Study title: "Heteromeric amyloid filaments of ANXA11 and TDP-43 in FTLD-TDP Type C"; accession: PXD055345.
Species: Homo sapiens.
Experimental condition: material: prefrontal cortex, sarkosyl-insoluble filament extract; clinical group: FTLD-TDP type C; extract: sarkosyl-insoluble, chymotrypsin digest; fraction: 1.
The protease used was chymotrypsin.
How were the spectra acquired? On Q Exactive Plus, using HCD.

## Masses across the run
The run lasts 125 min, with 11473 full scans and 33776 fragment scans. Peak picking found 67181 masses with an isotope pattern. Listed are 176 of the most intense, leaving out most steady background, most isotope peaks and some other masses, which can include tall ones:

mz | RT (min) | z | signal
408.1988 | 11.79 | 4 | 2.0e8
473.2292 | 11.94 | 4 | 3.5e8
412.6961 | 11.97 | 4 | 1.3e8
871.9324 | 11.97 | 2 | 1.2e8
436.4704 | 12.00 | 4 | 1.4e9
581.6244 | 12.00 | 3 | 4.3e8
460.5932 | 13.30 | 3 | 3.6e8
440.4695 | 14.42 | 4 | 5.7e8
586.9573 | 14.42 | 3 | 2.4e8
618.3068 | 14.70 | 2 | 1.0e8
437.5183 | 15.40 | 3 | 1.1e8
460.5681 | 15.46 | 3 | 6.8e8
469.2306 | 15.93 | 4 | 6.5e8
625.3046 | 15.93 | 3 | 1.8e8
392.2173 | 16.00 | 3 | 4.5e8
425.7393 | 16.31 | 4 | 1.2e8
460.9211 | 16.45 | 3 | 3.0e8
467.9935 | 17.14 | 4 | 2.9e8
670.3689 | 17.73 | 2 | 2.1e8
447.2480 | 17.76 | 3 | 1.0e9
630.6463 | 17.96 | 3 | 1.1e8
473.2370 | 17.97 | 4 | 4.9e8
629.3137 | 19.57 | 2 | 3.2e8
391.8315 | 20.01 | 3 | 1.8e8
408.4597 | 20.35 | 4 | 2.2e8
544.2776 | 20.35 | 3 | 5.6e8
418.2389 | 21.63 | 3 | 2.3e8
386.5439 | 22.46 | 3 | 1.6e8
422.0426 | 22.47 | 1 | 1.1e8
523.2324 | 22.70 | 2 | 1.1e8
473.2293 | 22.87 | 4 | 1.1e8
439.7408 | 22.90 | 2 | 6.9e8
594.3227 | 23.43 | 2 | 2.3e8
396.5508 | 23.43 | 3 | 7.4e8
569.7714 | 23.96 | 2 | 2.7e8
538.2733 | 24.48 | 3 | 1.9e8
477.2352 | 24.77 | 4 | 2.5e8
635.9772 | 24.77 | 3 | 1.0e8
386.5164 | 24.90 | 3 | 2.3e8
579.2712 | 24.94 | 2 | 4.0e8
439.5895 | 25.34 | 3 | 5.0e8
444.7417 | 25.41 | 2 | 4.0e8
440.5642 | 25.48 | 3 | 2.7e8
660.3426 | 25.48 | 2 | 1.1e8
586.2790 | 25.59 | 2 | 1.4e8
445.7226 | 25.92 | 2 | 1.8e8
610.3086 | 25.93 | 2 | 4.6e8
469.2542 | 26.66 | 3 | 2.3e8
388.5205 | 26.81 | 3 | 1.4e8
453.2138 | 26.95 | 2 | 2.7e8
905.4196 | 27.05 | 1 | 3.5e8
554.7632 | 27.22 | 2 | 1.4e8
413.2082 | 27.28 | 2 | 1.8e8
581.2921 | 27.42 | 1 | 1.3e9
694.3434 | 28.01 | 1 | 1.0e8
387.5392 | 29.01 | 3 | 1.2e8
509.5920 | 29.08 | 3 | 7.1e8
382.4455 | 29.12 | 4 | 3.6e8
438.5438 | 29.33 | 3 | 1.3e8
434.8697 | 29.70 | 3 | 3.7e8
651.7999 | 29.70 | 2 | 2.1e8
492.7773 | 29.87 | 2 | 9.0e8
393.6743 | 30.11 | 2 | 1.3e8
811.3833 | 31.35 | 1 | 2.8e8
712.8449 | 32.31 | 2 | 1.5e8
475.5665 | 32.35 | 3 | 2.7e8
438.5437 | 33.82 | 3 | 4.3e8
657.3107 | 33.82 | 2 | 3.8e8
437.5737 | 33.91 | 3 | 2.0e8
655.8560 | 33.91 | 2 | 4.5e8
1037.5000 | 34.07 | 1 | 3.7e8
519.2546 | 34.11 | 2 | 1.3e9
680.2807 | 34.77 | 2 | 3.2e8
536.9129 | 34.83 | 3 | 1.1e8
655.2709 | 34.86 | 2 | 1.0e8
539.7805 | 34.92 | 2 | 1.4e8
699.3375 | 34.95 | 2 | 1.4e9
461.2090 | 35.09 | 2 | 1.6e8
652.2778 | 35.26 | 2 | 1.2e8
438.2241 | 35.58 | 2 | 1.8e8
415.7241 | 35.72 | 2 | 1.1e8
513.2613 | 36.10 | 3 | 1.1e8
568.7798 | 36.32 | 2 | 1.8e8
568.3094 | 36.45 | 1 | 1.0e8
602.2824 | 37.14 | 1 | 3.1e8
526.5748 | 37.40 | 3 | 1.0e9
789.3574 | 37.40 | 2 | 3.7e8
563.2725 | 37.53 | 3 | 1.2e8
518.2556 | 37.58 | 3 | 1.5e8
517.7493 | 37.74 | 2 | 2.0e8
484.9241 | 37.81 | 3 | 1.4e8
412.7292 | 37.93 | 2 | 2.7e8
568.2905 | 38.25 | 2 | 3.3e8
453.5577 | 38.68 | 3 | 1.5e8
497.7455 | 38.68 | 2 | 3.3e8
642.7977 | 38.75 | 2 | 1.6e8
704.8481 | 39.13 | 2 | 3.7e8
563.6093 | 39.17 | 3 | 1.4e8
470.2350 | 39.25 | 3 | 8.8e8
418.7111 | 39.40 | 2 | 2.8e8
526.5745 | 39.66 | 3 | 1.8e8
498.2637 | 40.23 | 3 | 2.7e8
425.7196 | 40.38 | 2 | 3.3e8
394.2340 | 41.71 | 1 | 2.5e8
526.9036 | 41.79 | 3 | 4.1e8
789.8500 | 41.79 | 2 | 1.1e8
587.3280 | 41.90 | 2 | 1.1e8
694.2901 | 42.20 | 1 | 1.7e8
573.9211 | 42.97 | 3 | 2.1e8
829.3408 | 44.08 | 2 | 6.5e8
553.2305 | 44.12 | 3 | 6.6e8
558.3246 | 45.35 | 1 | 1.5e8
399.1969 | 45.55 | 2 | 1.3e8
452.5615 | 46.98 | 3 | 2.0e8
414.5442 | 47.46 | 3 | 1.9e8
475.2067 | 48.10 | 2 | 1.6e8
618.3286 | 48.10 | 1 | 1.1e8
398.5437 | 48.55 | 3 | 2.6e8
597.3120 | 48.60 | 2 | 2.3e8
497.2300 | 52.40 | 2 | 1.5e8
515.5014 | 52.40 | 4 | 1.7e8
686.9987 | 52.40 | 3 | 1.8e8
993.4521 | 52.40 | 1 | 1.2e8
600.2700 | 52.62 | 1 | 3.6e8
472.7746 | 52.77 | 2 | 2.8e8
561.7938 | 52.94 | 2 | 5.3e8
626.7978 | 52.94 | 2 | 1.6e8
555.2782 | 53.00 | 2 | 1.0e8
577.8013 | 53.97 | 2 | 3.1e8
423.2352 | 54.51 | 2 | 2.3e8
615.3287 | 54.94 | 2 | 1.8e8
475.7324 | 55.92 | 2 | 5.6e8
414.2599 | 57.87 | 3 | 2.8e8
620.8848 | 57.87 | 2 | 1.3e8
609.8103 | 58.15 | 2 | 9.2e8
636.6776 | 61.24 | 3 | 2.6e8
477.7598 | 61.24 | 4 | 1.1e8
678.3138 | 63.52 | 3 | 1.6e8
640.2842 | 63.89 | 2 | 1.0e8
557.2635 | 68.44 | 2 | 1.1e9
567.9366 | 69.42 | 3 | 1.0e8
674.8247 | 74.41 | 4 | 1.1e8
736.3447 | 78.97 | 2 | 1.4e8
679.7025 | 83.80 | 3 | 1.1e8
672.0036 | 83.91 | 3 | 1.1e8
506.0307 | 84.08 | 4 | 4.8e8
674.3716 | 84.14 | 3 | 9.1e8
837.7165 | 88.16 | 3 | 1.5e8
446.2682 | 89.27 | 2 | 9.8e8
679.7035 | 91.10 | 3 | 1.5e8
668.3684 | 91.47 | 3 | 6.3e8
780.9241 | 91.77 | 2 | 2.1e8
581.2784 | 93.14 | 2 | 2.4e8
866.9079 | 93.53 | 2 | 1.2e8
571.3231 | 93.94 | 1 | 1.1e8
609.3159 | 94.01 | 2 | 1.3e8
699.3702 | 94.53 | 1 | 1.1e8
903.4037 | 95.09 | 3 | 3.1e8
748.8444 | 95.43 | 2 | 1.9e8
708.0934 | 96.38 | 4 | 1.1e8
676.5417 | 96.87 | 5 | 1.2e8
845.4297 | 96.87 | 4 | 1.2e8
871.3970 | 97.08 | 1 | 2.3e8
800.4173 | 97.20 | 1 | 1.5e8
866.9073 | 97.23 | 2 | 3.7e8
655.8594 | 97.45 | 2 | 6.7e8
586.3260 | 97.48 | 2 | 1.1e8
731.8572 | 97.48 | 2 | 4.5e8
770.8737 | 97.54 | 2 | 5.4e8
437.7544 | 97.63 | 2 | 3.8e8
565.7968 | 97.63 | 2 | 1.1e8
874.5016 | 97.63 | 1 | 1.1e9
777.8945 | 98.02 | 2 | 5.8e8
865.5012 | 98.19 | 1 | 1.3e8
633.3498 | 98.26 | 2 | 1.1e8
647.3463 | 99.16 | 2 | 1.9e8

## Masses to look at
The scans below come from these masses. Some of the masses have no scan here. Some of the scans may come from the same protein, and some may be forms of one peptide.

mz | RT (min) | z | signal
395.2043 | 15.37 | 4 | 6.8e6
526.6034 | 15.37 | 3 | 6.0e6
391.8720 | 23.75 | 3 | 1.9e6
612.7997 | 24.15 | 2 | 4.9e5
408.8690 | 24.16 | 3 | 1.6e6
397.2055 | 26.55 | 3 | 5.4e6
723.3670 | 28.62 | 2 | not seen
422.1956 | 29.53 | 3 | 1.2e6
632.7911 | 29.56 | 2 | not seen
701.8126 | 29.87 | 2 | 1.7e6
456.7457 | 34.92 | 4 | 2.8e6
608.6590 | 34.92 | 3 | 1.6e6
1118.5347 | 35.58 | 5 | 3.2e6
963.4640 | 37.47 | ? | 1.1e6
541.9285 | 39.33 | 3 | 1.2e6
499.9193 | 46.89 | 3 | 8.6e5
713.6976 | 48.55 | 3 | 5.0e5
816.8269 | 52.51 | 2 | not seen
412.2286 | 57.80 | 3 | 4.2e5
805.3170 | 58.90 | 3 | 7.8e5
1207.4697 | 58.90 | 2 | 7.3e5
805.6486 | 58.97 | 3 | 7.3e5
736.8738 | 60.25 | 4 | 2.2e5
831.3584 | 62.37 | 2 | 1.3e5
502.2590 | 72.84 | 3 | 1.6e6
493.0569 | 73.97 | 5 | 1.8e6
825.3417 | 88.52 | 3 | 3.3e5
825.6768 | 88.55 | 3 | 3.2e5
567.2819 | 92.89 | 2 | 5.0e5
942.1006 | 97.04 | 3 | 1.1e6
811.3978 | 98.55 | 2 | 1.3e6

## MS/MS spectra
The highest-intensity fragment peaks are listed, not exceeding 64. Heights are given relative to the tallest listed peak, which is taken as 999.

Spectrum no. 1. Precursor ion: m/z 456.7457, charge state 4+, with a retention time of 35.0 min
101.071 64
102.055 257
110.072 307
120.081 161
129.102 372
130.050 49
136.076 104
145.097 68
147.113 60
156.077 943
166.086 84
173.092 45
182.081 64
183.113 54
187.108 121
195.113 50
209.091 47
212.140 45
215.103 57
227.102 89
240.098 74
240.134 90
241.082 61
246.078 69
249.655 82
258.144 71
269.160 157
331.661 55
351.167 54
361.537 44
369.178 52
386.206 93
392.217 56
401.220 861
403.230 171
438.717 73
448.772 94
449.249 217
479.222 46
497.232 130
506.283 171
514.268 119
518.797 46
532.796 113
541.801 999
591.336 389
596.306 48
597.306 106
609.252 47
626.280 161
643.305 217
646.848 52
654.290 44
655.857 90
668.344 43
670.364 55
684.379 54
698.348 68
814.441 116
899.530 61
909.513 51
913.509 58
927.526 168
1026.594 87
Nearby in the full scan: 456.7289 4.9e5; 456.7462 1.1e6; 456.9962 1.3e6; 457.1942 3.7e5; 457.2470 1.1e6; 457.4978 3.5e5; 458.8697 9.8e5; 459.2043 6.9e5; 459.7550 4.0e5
Plausible peptides:
* KEQQEVADRLETKLH (prob. 99%)
Peak annotations: y1 at 156.077 | y2 at 269.160 | y4 2+ at 249.655 | y7 2+ at 448.772 | y8 2+ at 506.283 | y9 2+ at 541.801 | y9 3+ at 361.537 | y10 2+ at 591.336 | y11 2+ at 655.857 | b2 at 258.144 | b3 at 386.206 | b5 at 643.305 | y9-H2O 2+ at 532.796 | y11-H2O 2+ at 646.848 | b2-H2O at 240.134 | b3-NH3 at 369.178 | b4-NH3 at 497.232 | b5-NH3 at 626.280 | immonium Q at 101.071 | immonium E at 102.055 | immonium H at 110.072

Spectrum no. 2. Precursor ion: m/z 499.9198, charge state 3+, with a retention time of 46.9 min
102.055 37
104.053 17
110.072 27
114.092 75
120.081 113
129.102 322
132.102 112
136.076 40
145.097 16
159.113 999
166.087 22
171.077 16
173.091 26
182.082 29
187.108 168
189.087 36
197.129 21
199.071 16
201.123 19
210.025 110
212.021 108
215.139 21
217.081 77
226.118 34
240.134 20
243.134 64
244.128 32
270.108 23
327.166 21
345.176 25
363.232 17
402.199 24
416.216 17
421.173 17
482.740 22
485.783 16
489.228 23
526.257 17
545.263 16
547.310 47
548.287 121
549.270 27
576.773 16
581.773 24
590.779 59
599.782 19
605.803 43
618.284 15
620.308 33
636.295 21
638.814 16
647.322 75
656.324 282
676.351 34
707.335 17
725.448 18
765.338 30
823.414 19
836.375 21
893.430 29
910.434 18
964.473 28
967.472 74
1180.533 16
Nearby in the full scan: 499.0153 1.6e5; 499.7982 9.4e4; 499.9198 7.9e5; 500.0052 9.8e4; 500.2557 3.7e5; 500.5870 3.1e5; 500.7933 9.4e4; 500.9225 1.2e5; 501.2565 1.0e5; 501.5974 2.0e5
Plausible peptides:
* SVTDKGSFEKASEL (prob. 99%)
Peak annotations: y1 at 132.102 | y5 at 547.310 | y6 at 676.351 | y7 at 823.414 | y9 at 967.472 | y10 2+ at 548.287 | y11 2+ at 605.803 | y12 2+ at 656.324 | b2 at 187.108 | y1-H2O at 114.092 | y2-H2O at 243.134 | y8-NH3 at 893.430 | y12-H2O 2+ at 647.322 | a2 at 159.113 | internal-TD-CO at 189.087 | internal-TD-H2O at 199.071 | internal-VT at 201.123 | internal-TD at 217.081 | internal-DK at 244.128 | internal-TDK-H2O at 327.166 | internal-TDK at 345.176 | internal-TDKG at 402.199 | internal-EKAS at 416.216 | internal-GSFE at 421.173 | immonium E at 102.055 | immonium F at 120.081

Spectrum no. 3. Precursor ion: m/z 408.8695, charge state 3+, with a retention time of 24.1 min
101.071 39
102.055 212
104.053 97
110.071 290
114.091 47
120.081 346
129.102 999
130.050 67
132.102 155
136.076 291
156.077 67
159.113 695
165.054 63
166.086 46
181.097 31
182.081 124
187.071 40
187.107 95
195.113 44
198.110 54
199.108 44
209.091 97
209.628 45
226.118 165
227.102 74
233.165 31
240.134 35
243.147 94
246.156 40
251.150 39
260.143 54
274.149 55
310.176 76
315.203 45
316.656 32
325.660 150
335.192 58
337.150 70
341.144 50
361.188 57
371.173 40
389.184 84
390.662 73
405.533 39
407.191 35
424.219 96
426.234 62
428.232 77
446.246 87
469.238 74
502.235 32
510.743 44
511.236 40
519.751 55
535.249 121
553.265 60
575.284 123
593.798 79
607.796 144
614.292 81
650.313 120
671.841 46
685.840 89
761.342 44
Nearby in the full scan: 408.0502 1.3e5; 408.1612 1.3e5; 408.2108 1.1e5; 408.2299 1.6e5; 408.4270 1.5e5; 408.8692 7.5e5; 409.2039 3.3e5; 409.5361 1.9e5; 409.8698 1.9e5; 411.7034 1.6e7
Plausible peptides:
* SVKMEPENKY (prob. 99%)
Peak annotations: y1 at 182.081 | y2 at 310.176 | y3 at 424.219 | y4 at 553.265 | y5 at 650.313 | y5 2+ at 325.660 | y8 2+ at 519.751 | b2 at 187.107 | b3 at 315.203 | b4 at 446.246 | b5 at 575.284 | y3-NH3 at 407.191 | y4-H2O at 535.249 | y5-H2O 2+ at 316.656 | y6-H2O at 761.342 | y8-H2O 2+ at 510.743 | y8-NH3 2+ at 511.236 | b4-H2O at 428.232 | a2 at 159.113 | internal-PEN at 341.144 | internal-KME-H2O at 371.173 | internal-KME at 389.184 | internal-PENK at 469.238 | immonium E at 102.055 | immonium M at 104.053 | immonium Y at 136.076

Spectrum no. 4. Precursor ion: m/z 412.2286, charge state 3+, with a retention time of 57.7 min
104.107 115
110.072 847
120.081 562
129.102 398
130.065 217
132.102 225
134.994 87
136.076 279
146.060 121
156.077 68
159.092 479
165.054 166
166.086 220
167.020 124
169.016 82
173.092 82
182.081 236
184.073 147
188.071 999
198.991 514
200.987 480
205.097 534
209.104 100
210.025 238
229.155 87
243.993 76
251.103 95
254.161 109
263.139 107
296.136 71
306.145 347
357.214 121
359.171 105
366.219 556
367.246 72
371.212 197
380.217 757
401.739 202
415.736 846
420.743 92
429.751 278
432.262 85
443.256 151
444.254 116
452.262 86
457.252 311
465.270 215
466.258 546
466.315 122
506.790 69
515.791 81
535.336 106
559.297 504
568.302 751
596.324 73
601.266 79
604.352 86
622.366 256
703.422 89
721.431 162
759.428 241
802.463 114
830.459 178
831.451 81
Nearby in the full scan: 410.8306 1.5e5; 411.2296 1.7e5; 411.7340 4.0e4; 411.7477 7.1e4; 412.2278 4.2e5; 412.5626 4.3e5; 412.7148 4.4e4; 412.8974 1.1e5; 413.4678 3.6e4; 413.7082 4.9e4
Plausible peptides:
* VPRLPASHATW (prob. 99%)
Peak annotations: y1 at 205.097 | y2 at 306.145 | y5 at 601.266 | y10 2+ at 568.302 | b4 at 466.315 | b7 at 721.431 | b8 2+ at 429.751 | b9 2+ at 465.270 | b10 2+ at 515.791 | y3-H2O at 359.171 | y10-H2O 2+ at 559.297 | b7-H2O at 703.422 | b8-H2O 2+ at 420.743 | b10-H2O 2+ at 506.790 | internal-ASH at 296.136 | internal-PRL at 367.246 | internal-PRLPA at 535.336 | internal-PRLPAS at 622.366 | immonium H at 110.072 | immonium W at 159.092

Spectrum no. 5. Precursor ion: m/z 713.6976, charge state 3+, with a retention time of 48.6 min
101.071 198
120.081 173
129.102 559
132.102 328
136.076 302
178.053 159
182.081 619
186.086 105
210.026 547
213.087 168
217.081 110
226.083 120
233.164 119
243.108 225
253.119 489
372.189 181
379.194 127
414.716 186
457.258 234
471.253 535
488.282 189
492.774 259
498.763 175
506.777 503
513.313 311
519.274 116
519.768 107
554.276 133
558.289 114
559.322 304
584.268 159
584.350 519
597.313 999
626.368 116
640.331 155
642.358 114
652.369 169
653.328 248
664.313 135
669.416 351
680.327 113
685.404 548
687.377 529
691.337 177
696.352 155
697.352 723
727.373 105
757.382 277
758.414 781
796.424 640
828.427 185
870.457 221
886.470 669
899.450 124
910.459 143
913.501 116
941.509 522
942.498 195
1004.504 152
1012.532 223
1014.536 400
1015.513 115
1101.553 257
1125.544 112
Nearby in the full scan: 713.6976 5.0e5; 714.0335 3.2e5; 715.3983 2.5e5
Plausible peptides:
* KENPDIVNQSQQAQAREAL (prob. 99%)
Peak annotations: y1 at 132.102 | y4 at 488.282 | y5 at 559.322 | y6 at 687.377 | y7 at 758.414 | y8 at 886.470 | y9 at 1014.536 | y10 at 1101.553 | b3 at 372.189 | b5 at 584.268 | b6 at 697.352 | b7 at 796.424 | b8 at 910.459 | b9 2+ at 519.768 | b10 at 1125.544 | b12 2+ at 691.337 | b18 2+ at 1004.504 | y4-NH3 at 471.253 | y9-H2O 2+ at 498.763 | b6-NH3 at 680.327 | b10-H2O 2+ at 554.276 | immonium Q at 101.071

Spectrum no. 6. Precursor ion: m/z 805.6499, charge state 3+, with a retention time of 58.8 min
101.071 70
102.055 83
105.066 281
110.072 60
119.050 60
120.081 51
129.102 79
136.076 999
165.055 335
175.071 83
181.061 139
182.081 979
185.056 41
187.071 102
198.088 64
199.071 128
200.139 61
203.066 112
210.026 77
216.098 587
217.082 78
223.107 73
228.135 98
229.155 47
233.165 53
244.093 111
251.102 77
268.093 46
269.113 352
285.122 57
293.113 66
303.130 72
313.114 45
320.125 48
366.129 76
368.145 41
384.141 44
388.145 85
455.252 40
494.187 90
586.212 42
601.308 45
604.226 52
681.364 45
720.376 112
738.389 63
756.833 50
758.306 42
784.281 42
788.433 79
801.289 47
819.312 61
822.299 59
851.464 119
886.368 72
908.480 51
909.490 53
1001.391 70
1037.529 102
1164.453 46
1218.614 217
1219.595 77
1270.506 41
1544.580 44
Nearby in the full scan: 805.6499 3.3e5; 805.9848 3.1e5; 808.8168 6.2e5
Plausible peptides:
* SQSQGDSEYYDYGHGEVQDSY via the M+1 peak (prob. 90%)
Peak annotations: y1 at 182.081 | y2 at 269.113 | y3 at 384.141 | b2 at 216.098 | b3 at 303.130 | b8 at 819.312 | y2-H2O at 251.102 | y3-H2O at 366.129 | y4-H2O at 494.187 | b2-H2O at 198.088 | b2-NH3 at 199.071 | b3-H2O at 285.122 | b6-NH3 at 586.212 | internal-DS-CO at 175.071 | internal-DS-H2O at 185.056 | internal-GE at 187.071 | internal-VQ-CO at 200.139 | internal-DS at 203.066 | internal-SE at 217.082 | internal-VQ at 228.135 | internal-QD at 244.093 | internal-EY at 293.113 | internal-SQGD at 388.145 | immonium Q at 101.071 | immonium E at 102.055 | immonium H at 110.072 | immonium Y at 136.076

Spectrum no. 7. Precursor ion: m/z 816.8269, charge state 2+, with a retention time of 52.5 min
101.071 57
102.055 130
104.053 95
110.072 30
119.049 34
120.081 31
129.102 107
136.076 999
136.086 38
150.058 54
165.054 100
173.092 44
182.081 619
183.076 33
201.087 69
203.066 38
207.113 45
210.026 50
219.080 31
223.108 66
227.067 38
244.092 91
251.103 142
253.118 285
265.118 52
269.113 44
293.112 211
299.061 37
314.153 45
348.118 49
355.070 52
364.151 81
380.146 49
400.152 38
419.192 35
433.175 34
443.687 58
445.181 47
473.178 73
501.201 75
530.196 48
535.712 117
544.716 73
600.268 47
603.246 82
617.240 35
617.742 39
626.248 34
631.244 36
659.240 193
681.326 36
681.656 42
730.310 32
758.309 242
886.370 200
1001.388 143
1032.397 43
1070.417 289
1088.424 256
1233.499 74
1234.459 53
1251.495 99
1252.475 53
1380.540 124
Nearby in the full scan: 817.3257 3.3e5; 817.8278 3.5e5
Plausible peptides:
* DYGHGEVQDSYEAY (prob. 99%)
Peak annotations: y1 at 182.081 | y2 at 253.118 | b4 at 473.178 | b5 at 530.196 | b6 at 659.240 | b7 at 758.309 | b8 at 886.370 | b8 2+ at 443.687 | b9 at 1001.388 | b9 2+ at 501.201 | b10 at 1088.424 | b10 2+ at 544.716 | b11 at 1251.495 | b11 2+ at 626.248 | b12 at 1380.540 | y3-H2O at 364.151 | b10-H2O at 1070.417 | b10-H2O 2+ at 535.712 | b11-NH3 at 1234.459 | b11-H2O 2+ at 617.240 | a2 at 251.103 | a4 at 445.181 | a6 at 631.244 | a7 at 730.310 | internal-EA-CO at 173.092 | internal-EA-H2O at 183.076 | internal-EA at 201.087 | internal-DS at 203.066 | internal-QD at 244.092 | internal-YE-CO at 265.118 | internal-YE at 293.112 | internal-SYE at 380.146 | immonium Q at 101.071 | immonium E at 102.055 | immonium H at 110.072 | immonium Y at 136.076 | b11-H2O 2+ isotope at 617.742

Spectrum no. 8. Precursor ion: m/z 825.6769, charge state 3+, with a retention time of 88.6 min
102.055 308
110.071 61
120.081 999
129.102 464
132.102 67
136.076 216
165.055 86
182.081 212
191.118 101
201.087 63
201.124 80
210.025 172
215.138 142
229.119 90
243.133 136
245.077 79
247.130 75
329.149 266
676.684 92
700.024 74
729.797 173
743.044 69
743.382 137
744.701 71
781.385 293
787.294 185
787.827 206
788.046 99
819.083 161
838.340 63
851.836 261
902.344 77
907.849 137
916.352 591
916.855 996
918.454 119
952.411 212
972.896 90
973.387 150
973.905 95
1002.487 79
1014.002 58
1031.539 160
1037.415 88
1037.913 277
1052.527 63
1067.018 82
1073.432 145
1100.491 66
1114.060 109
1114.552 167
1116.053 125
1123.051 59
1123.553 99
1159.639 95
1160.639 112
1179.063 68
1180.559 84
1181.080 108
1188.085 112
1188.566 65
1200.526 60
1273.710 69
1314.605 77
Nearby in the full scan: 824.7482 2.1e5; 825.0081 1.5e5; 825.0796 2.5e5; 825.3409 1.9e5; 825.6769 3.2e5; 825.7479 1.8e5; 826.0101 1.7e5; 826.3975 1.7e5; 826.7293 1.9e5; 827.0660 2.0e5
Plausible peptides:
* REC[+57.0215]DHSQTDSLEDEEIEAFY via the M+2 peak (prob. 90%)
Peak annotations: y1 at 182.081 | y2 at 329.149 | b12 2+ at 729.797 | b14 2+ at 851.836 | b15 2+ at 916.352 | b16 2+ at 972.896 | b17 2+ at 1037.415 | immonium E at 102.055 | immonium H at 110.071 | immonium F at 120.081 | immonium Y at 136.076 | b15 2+ isotope at 916.855 | b17 2+ isotope at 1037.913

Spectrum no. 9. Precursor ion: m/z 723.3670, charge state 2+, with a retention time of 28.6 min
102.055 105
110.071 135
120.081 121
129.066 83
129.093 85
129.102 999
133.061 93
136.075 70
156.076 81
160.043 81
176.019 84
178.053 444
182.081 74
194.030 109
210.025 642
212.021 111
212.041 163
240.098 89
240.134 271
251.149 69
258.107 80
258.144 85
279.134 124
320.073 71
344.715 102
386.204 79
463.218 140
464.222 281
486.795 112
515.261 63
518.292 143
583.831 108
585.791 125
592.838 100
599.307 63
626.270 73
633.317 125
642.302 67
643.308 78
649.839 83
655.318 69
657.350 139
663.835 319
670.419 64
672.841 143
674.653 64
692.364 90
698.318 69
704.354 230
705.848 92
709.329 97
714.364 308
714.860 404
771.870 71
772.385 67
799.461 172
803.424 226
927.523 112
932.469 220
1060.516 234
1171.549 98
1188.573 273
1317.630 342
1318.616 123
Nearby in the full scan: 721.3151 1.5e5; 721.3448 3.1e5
Against scan 1, the neutral mass is about 378.23 Da lighter. Shared peaks include that scan's b2, b3 and b5.
Plausible peptides:
* KEQQEVADRLET (prob. 99%)
Peak annotations: y4 at 518.292 | y5 at 633.317 | y6 at 704.354 | y7 at 803.424 | y8 at 932.469 | y9 at 1060.516 | y10 at 1188.573 | y11 at 1317.630 | b2 at 258.144 | b3 at 386.204 | b5 at 643.308 | b10 2+ at 599.307 | b11 2+ at 663.835 | y1-H2O at 102.055 | y10-NH3 at 1171.549 | y10-H2O 2+ at 585.791 | b2-H2O at 240.134 | b5-NH3 at 626.270 | b11-NH3 2+ at 655.318 | precursor-H2O 2+ at 714.364 | precursor-NH3 2+ at 714.860

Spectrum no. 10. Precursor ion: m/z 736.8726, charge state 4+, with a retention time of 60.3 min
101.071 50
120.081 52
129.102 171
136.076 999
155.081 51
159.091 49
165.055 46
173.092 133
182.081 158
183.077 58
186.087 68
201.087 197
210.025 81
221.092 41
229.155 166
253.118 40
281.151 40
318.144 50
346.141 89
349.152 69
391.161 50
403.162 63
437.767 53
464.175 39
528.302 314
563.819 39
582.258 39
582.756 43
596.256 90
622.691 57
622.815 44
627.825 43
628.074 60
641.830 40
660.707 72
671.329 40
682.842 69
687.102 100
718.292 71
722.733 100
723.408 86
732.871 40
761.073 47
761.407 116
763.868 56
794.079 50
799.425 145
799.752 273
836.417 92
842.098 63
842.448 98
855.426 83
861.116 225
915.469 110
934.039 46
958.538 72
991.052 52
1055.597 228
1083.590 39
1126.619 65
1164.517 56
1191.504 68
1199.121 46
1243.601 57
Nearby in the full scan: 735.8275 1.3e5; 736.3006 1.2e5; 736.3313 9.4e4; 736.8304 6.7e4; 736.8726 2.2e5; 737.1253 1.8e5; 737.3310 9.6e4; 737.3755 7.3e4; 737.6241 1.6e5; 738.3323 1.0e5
Plausible peptides:
* EAYGQDDWNGTRPSLKAPPARPVKGAY (prob. 99%)
Peak annotations: y1 at 182.081 | y2 at 253.118 | y9 at 958.538 | y10 at 1055.597 | y10 2+ at 528.302 | y11 at 1126.619 | y11 2+ at 563.819 | y18 3+ at 622.691 | y19 3+ at 660.707 | y20 2+ at 1083.590 | y20 3+ at 722.733 | y21 3+ at 761.073 | y22 3+ at 799.425 | y23 3+ at 842.098 | y24 3+ at 861.116 | y25 3+ at 915.469 | b2 at 201.087 | b23 3+ at 836.417 | b2-H2O at 183.077 | b3-H2O at 346.141 | b4-H2O at 403.162 | a2 at 173.092 | internal-GQ at 186.087 | internal-YG at 221.092 | internal-YGQ at 349.152 | internal-YGQD at 464.175 | immonium Q at 101.071 | immonium Y at 136.076 | immonium W at 159.091 | y21 3+ isotope at 761.407 | y22 3+ isotope at 799.752

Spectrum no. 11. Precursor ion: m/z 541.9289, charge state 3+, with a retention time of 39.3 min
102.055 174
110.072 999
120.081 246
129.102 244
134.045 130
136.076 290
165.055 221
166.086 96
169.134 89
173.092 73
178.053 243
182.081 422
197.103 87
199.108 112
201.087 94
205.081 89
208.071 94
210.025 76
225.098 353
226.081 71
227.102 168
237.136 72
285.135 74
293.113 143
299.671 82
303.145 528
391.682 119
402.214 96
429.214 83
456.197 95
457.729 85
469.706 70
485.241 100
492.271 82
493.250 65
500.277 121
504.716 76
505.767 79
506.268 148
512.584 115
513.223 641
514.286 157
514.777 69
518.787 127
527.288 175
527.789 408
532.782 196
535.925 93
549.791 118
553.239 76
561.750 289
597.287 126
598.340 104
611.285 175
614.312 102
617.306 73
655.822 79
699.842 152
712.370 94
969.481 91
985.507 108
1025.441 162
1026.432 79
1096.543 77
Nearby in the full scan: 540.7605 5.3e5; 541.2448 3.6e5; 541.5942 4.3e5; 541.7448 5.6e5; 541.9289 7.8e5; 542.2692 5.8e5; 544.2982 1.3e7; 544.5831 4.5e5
Plausible peptides: unknown

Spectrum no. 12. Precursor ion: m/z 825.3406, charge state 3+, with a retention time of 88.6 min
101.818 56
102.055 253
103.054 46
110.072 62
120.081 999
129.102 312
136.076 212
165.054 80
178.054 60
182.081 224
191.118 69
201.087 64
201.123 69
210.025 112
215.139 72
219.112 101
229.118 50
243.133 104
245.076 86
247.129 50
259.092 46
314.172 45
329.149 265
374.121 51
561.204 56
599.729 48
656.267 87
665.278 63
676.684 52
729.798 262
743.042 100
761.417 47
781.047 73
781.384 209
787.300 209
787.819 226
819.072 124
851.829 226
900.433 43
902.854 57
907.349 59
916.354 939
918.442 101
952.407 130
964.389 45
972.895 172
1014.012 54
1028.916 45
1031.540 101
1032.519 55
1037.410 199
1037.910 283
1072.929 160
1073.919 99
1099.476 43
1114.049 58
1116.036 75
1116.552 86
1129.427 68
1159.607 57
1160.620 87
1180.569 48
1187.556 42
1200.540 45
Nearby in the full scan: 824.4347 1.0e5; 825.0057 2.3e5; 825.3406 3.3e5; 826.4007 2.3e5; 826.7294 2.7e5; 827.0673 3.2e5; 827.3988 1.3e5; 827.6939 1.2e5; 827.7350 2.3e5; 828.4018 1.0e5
Plausible peptides:
* REC[+57.0215]DHSQTDSLEDEEIEAFY via the M+1 peak (prob. 99%)
Peak annotations: y1 at 182.081 | y2 at 329.149 | b4 at 561.204 | b9 at 1129.427 | b11 2+ at 665.278 | b12 2+ at 729.798 | b13 2+ at 787.300 | b14 2+ at 851.829 | b15 2+ at 916.354 | b16 2+ at 972.895 | b17 2+ at 1037.410 | b18 2+ at 1072.929 | b10-H2O 2+ at 599.729 | b11-H2O 2+ at 656.267 | b15-H2O 2+ at 907.349 | b16-NH3 2+ at 964.389 | b17-NH3 2+ at 1028.916 | internal-AF-CO at 191.118 | internal-EA at 201.087 | internal-SL at 201.123 | internal-LE-CO at 215.139 | internal-AF at 219.112 | internal-LE at 243.133 | internal-ED at 245.076 | internal-EE at 259.092 | internal-IEA at 314.172 | immonium E at 102.055 | immonium H at 110.072 | immonium F at 120.081 | immonium Y at 136.076 | b17 2+ isotope at 1037.910

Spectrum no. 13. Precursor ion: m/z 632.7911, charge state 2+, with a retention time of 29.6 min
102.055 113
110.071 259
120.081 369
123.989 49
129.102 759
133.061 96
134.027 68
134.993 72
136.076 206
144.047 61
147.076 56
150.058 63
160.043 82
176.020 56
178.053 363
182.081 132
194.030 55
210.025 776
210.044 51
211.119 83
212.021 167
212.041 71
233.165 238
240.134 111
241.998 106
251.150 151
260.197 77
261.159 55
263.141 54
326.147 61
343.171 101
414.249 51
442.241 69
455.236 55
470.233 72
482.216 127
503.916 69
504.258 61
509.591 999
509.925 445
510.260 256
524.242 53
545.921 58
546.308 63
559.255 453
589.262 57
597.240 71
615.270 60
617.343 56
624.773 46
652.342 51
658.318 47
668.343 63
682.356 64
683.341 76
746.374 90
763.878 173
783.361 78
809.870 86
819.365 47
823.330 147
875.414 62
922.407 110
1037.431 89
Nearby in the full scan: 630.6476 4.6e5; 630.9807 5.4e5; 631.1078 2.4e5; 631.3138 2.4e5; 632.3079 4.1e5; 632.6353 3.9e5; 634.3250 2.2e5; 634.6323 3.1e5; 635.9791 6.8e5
Plausible peptides:
* ARDVPEDRC[+57.0215]F (prob. 99%)
Peak annotations: y3 at 482.216 | y4 at 597.240 | y6 at 823.330 | y7 at 922.407 | y8 at 1037.431 | b3 at 343.171 | b4 at 442.241 | b7 at 783.361 | b8 2+ at 470.233 | b2-NH3 at 211.119 | b3-NH3 at 326.147 | immonium E at 102.055 | immonium F at 120.081

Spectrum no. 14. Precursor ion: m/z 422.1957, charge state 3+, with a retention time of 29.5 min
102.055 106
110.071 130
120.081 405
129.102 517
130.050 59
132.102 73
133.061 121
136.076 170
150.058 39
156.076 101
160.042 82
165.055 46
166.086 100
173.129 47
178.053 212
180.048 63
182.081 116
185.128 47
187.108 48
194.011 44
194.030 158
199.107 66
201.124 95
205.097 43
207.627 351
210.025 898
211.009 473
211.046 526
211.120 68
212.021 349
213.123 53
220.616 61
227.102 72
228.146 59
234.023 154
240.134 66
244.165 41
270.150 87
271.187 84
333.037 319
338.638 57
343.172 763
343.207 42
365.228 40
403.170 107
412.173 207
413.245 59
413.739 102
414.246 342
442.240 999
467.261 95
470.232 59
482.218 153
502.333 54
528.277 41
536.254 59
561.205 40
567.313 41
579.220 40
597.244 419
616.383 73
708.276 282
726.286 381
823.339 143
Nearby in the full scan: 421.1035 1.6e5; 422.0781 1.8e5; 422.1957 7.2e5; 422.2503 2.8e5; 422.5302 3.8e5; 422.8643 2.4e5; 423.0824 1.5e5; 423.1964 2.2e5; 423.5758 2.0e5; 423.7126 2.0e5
The same neutral mass as scan 13, in a different charge state and at about the same time. The peaks in common include that scan's b3, b4, b8 2+, y3, y4 and y6.
Plausible peptides:
* ARDVPEDRC[+57.0215]F (prob. 99%)
Peak annotations: y1 at 166.086 | y3 at 482.218 | y4 at 597.244 | y5 at 726.286 | y6 at 823.339 | y6 2+ at 412.173 | b2 at 228.146 | b3 at 343.172 | b4 at 442.240 | b5 2+ at 270.150 | b8 2+ at 470.232 | y5-H2O at 708.276 | y6-H2O 2+ at 403.170 | b2-NH3 at 211.120 | a4 at 414.246 | internal-EDRC[+57.0215] at 561.205 | immonium E at 102.055 | immonium F at 120.081

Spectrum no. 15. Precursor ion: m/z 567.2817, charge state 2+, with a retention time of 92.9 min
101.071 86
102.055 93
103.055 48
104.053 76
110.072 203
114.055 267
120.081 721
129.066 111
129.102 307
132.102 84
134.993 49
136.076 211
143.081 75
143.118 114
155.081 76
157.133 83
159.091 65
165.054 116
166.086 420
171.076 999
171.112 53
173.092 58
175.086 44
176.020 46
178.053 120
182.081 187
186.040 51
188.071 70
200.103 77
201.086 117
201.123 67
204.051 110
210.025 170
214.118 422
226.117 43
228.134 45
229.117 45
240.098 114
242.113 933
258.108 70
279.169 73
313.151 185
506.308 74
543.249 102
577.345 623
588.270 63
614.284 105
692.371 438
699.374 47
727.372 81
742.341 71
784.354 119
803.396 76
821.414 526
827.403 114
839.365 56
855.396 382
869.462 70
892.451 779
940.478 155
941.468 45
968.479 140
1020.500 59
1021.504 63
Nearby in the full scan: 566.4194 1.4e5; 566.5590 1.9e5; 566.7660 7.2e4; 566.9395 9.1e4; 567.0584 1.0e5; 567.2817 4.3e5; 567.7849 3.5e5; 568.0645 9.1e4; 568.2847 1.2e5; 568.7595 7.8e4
Plausible peptides:
* [+42.0106]-AGAAEDARALF (prob. 99%)
Peak annotations: y1 at 166.086 | y2 at 279.169 | y4 at 506.308 | y5 at 577.345 | y6 at 692.371 | y7 at 821.414 | y8 at 892.451 | y10 at 1020.500 | b1 at 114.055 | b2 at 171.076 | b3 at 242.113 | b4 at 313.151 | b8 at 784.354 | b9 at 855.396 | b10 at 968.479 | y7-H2O at 803.396 | a2 at 143.081 | a3 at 214.118 | a9 at 827.403 | a10 at 940.478 | internal-GA-CO at 101.071 | internal-GA at 129.066 | internal-AE-CO at 173.092 | internal-GAA at 200.103 | internal-AE at 201.086 | immonium E at 102.055 | immonium F at 120.081 | y10 isotope at 1021.504

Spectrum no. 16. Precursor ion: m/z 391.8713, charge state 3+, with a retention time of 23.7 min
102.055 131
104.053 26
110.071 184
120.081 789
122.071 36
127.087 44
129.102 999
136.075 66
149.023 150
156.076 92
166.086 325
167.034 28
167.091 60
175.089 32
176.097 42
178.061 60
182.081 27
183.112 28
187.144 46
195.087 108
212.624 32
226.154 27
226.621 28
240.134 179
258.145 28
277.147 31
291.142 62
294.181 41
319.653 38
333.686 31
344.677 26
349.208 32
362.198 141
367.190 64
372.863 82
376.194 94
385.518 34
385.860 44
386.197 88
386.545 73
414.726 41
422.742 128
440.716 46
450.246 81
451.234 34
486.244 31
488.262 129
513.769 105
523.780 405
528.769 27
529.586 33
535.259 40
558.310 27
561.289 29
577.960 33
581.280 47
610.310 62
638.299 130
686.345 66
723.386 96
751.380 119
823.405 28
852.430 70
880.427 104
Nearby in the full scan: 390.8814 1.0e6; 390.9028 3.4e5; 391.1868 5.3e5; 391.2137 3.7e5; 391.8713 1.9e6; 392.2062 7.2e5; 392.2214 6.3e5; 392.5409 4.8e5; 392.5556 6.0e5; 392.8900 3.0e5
Plausible peptides:
* GHRTEGLEKF (prob. 99%)
Peak annotations: y1 at 166.086 | y2 at 294.181 | y9 3+ at 372.863 | b2 at 195.087 | b3 2+ at 176.097 | b4 2+ at 226.621 | b5 at 581.280 | b5 2+ at 291.142 | b6 at 638.299 | b6 2+ at 319.653 | b7 at 751.380 | b7 2+ at 376.194 | b8 at 880.427 | b8 2+ at 440.716 | b7-H2O 2+ at 367.190 | a2 at 167.091 | a7 at 723.386 | a8 at 852.430 | precursor-NH3 3+ at 386.197 | immonium E at 102.055 | immonium H at 110.071 | immonium F at 120.081

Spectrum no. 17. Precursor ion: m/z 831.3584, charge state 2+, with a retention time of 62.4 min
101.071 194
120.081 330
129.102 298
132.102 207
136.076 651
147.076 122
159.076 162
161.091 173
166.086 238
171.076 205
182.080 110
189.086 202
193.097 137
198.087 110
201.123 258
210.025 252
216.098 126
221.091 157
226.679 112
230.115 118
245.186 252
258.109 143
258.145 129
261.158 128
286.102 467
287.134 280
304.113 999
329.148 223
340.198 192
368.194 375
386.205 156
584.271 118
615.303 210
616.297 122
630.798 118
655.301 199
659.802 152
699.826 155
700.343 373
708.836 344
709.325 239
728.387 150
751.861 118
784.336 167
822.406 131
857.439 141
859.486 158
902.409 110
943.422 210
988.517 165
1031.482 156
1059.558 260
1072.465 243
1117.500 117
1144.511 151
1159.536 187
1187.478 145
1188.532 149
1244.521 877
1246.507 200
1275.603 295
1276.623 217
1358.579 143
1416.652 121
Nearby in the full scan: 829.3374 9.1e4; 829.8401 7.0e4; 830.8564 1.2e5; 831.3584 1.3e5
Plausible peptides:
* TSDLGDENERASGYF via the M+1 peak (prob. 99%)
Peak annotations: y1 at 166.086 | y2 at 329.148 | y6 at 700.343 | y8 at 943.422 | y9 at 1072.465 | y10 at 1187.478 | y11 at 1244.521 | b2 at 189.086 | b3 at 304.113 | b2-H2O at 171.076 | b3-H2O at 286.102 | a2 at 161.091 | internal-ASG-H2O at 198.087 | internal-ASG at 216.098 | immonium F at 120.081 | immonium Y at 136.076

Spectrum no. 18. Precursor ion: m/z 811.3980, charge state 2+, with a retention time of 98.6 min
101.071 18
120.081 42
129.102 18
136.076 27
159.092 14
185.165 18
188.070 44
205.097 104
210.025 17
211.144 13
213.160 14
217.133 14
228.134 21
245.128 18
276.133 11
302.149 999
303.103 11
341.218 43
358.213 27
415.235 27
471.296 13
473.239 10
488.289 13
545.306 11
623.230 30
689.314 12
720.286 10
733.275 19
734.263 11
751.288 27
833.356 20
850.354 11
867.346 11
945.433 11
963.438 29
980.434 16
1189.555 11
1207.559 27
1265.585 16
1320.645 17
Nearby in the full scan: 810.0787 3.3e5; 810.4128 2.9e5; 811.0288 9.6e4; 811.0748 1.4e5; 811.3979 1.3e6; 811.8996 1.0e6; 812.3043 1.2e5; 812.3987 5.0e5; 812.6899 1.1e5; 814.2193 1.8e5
Plausible peptides:
* IVQFGSTDDPFLPW (prob. 99%)
Peak annotations: y1 at 205.097 | y2 at 302.149 | y3 at 415.235 | b2 at 213.160 | b3 at 341.218 | b4 at 488.289 | b5 at 545.306 | b9 at 963.438 | b11 at 1207.559 | b12 at 1320.645 | b9-H2O at 945.433 | b11-H2O at 1189.555 | a2 at 185.165 | internal-LP at 211.144 | internal-PF-CO at 217.133 | internal-VQ at 228.134 | internal-PF at 245.128 | internal-QF at 276.133 | internal-PFL at 358.213 | internal-DPFL at 473.239 | immonium Q at 101.071 | immonium F at 120.081 | immonium W at 159.092

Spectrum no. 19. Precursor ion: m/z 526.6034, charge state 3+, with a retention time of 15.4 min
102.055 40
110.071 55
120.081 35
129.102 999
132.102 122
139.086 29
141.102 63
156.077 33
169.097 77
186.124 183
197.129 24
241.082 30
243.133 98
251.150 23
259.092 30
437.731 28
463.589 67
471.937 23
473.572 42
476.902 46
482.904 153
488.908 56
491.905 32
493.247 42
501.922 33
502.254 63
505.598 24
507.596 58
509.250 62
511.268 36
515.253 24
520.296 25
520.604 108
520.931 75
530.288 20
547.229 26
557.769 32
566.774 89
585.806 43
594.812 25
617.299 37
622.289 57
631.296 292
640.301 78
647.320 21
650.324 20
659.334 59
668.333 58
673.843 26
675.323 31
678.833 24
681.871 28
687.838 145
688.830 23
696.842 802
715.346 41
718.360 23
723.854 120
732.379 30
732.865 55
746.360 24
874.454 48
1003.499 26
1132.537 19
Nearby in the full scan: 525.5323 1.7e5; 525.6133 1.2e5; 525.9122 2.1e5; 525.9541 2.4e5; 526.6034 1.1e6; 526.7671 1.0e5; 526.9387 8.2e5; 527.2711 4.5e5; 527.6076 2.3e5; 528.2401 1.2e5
Plausible peptides:
* GKGSMRDKAKEEEL (prob. 99%)
Peak annotations: y1 at 132.102 | y5 at 647.320 | y6 at 718.360 | y11 2+ at 668.333 | y12 2+ at 696.842 | y13 3+ at 507.596 | b2 at 186.124 | b10 2+ at 530.288 | b11 2+ at 594.812 | b12 2+ at 659.334 | b13 2+ at 723.854 | y2-H2O at 243.133 | y12-H2O 2+ at 687.838 | b2-NH3 at 169.097 | b11-H2O 2+ at 585.806 | b12-H2O 2+ at 650.324 | b13-NH3 2+ at 715.346 | precursor-H2O 3+ at 520.604 | precursor-NH3 3+ at 520.931 | immonium E at 102.055

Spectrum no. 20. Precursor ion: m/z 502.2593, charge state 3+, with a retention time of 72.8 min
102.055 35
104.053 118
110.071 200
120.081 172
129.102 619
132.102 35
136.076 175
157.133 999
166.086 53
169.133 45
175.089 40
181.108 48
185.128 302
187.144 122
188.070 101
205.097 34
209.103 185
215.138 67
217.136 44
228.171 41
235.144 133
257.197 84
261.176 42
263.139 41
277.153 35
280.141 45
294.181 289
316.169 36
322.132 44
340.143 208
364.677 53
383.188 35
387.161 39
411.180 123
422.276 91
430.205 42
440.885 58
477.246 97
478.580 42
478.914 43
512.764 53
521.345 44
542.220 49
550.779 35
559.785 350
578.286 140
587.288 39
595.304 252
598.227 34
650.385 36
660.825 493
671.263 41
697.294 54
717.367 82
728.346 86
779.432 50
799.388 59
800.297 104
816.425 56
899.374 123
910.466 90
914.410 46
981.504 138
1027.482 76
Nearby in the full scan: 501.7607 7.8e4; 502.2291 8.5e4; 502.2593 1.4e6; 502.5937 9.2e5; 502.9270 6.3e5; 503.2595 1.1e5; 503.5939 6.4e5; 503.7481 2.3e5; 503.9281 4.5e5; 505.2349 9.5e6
Plausible peptides:
* ALMAHAMEEVKKF (prob. 99%)
Peak annotations: y1 at 166.086 | y2 at 294.181 | y3 at 422.276 | y4 at 521.345 | y4 2+ at 261.176 | y5 at 650.385 | y6 at 779.432 | y7 at 910.466 | y8 at 981.504 | y9 2+ at 559.785 | y11 2+ at 660.825 | y11 3+ at 440.885 | y12 2+ at 717.367 | y12 3+ at 478.580 | b2 at 185.128 | b3 at 316.169 | b6 at 595.304 | y2-NH3 at 277.153 | y9-H2O 2+ at 550.779 | a2 at 157.133 | internal-AH-CO at 181.108 | internal-AH at 209.103 | internal-VK at 228.171 | internal-KK at 257.197 | internal-AHA at 280.141 | internal-MAH at 340.143 | internal-MAHA at 411.180 | immonium E at 102.055 | immonium M at 104.053 | immonium H at 110.071 | immonium F at 120.081 | y12 3+ isotope at 478.914

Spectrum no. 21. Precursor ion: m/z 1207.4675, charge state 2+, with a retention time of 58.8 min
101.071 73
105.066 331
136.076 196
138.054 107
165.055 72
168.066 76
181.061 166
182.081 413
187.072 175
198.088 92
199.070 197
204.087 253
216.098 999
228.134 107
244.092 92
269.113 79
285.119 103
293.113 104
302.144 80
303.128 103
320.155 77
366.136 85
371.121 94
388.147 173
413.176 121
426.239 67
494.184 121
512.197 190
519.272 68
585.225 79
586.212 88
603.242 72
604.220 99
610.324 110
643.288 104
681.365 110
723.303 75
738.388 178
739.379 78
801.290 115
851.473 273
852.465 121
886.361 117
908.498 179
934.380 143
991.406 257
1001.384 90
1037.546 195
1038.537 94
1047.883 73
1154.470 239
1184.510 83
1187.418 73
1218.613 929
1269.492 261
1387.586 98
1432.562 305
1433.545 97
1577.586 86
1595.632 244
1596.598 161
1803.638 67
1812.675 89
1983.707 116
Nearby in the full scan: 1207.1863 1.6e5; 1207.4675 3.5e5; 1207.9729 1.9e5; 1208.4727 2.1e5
Plausible peptides:
* SQSQGDSEYYDYGHGEVQDSY (prob. 99%)
Peak annotations: y1 at 182.081 | y2 at 269.113 | y4 at 512.197 | y8 at 934.380 | y9 at 991.406 | y10 at 1154.470 | y11 at 1269.492 | y12 at 1432.562 | y13 at 1595.632 | b2 at 216.098 | b3 at 303.128 | b6 at 603.242 | b16 at 1803.638 | y3-H2O at 366.136 | y4-H2O at 494.184 | y18-NH3 2+ at 1047.883 | b2-H2O at 198.088 | b2-NH3 at 199.070 | b3-H2O at 285.119 | b4-H2O at 413.176 | b6-H2O at 585.225 | b6-NH3 at 586.212 | b8-H2O at 801.290 | internal-GE at 187.072 | internal-VQ at 228.134 | internal-QD at 244.092 | internal-EY at 293.113 | internal-SQGD at 388.147 | immonium Q at 101.071 | immonium Y at 136.076

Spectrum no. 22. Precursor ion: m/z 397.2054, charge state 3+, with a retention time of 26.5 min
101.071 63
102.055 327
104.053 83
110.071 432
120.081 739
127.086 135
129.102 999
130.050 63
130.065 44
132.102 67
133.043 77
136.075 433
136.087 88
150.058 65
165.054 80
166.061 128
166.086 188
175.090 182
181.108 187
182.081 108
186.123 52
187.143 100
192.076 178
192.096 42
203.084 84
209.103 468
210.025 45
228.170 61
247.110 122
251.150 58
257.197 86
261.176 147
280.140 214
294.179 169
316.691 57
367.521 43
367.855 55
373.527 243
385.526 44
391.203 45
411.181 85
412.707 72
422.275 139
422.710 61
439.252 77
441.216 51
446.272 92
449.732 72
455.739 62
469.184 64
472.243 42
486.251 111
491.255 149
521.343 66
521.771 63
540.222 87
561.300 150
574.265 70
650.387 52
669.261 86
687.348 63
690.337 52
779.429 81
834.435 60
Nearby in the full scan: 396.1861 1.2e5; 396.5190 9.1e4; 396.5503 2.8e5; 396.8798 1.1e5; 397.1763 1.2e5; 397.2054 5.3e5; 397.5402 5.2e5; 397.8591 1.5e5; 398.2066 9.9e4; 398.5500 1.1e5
Against scan 20, this peptide measures about 315.16 Da lighter. Shared peaks include that scan's y1, y2, y3, y4, y4 2+, y5 and y6. Moved by the same mass, divided by the ion's charge: scan 20's b6 to 280.140 (b3 here), y12 3+ to 373.527 (y9 3+ here).
Plausible peptides:
* AHAMEEVKKF (prob. 99%)
Peak annotations: y1 at 166.086 | y2 at 294.179 | y3 at 422.275 | y4 at 521.343 | y4 2+ at 261.176 | y5 at 650.387 | y6 at 779.429 | y7 2+ at 455.739 | y8 2+ at 491.255 | y9 3+ at 373.527 | b2 at 209.103 | b3 at 280.140 | b4 at 411.181 | b5 at 540.222 | b6 at 669.261 | y5-H2O 2+ at 316.691 | a2 at 181.108 | precursor-H2O 3+ at 391.203 | internal-AM-CO at 175.090 | internal-AM at 203.084 | internal-VK at 228.170 | internal-KK at 257.197 | internal-HAME at 469.184 | immonium E at 102.055 | immonium M at 104.053 | immonium H at 110.071 | immonium F at 120.081

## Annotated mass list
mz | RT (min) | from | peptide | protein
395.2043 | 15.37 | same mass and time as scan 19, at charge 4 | GKGSMRDKAKEEEL | KHDRBS1 (or a close relative)
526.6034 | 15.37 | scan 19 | GKGSMRDKAKEEEL | KHDRBS1 (or a close relative)
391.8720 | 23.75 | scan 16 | GHRTEGLEKF | PLCD1
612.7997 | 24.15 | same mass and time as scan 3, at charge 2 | SVKMEPENKY | KHDRBS1
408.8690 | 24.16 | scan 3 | SVKMEPENKY | KHDRBS1
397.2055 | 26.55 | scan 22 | AHAMEEVKKF | KHDRBS1
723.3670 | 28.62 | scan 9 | KEQQEVADRLET | RBBP9
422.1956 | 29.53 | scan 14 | ARDVPEDRC[+57.0215]F | PLCD1
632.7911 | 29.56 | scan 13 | ARDVPEDRC[+57.0215]F | PLCD1
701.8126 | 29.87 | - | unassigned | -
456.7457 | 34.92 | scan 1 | KEQQEVADRLETKLH | RBBP9
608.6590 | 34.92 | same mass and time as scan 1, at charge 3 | KEQQEVADRLETKLH | RBBP9
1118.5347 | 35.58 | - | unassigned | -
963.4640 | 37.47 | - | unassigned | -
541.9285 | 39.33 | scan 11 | unassigned | -
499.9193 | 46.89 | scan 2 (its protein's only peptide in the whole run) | SVTDKGSFEKASEL | RRAD (rests on one peptide)
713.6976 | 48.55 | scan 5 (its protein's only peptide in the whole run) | KENPDIVNQSQQAQAREAL | ARIH2 (rests on one peptide)
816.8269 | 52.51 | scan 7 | DYGHGEVQDSYEAY | KHDRBS1
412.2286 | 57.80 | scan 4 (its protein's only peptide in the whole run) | VPRLPASHATW | PEPD (rests on one peptide)
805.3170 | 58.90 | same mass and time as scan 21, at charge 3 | SQSQGDSEYYDYGHGEVQDSY | KHDRBS1
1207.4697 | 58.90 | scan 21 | SQSQGDSEYYDYGHGEVQDSY | KHDRBS1
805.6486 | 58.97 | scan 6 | SQSQGDSEYYDYGHGEVQDSY via the M+1 peak | KHDRBS1
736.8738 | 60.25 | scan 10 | EAYGQDDWNGTRPSLKAPPARPVKGAY | KHDRBS1
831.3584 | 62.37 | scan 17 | TSDLGDENERASGYF via the M+1 peak | RBBP9
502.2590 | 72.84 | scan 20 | ALMAHAMEEVKKF | KHDRBS1
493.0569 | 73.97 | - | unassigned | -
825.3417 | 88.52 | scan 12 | REC[+57.0215]DHSQTDSLEDEEIEAFY via the M+1 peak | PLCD1
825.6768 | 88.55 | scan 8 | REC[+57.0215]DHSQTDSLEDEEIEAFY via the M+2 peak | PLCD1
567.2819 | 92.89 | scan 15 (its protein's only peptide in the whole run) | [+42.0106]-AGAAEDARALF | TSR2 (rests on one peptide)
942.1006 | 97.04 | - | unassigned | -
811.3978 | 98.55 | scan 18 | IVQFGSTDDPFLPW | RBBP9

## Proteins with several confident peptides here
- Scans 1, 9, 17 and 18: 4 peptides of Serine hydrolase RBBP9 (RBBP9, O75884). These scans cover residues 100-114 and 130-158 of its 186 residues.
- Scans 3, 6, 7, 10, 19, 20, 21 and 22: 7 peptides of KH domain-containing, RNA-binding, signal transduction-associated protein 1 (KHDRBS1, Q07666). These scans cover residues 94-103, 199-212, 242-254 and 388-435 of its 443 residues. 1 of the peptides could also come from a close relative.
- Scans 8, 12, 13, 14 and 16: 3 peptides of 1-phosphatidylinositol 4,5-bisphosphate phosphodiesterase delta-1 (PLCD1, P51178). These scans cover residues 78-97 and 186-205 of its 756 residues.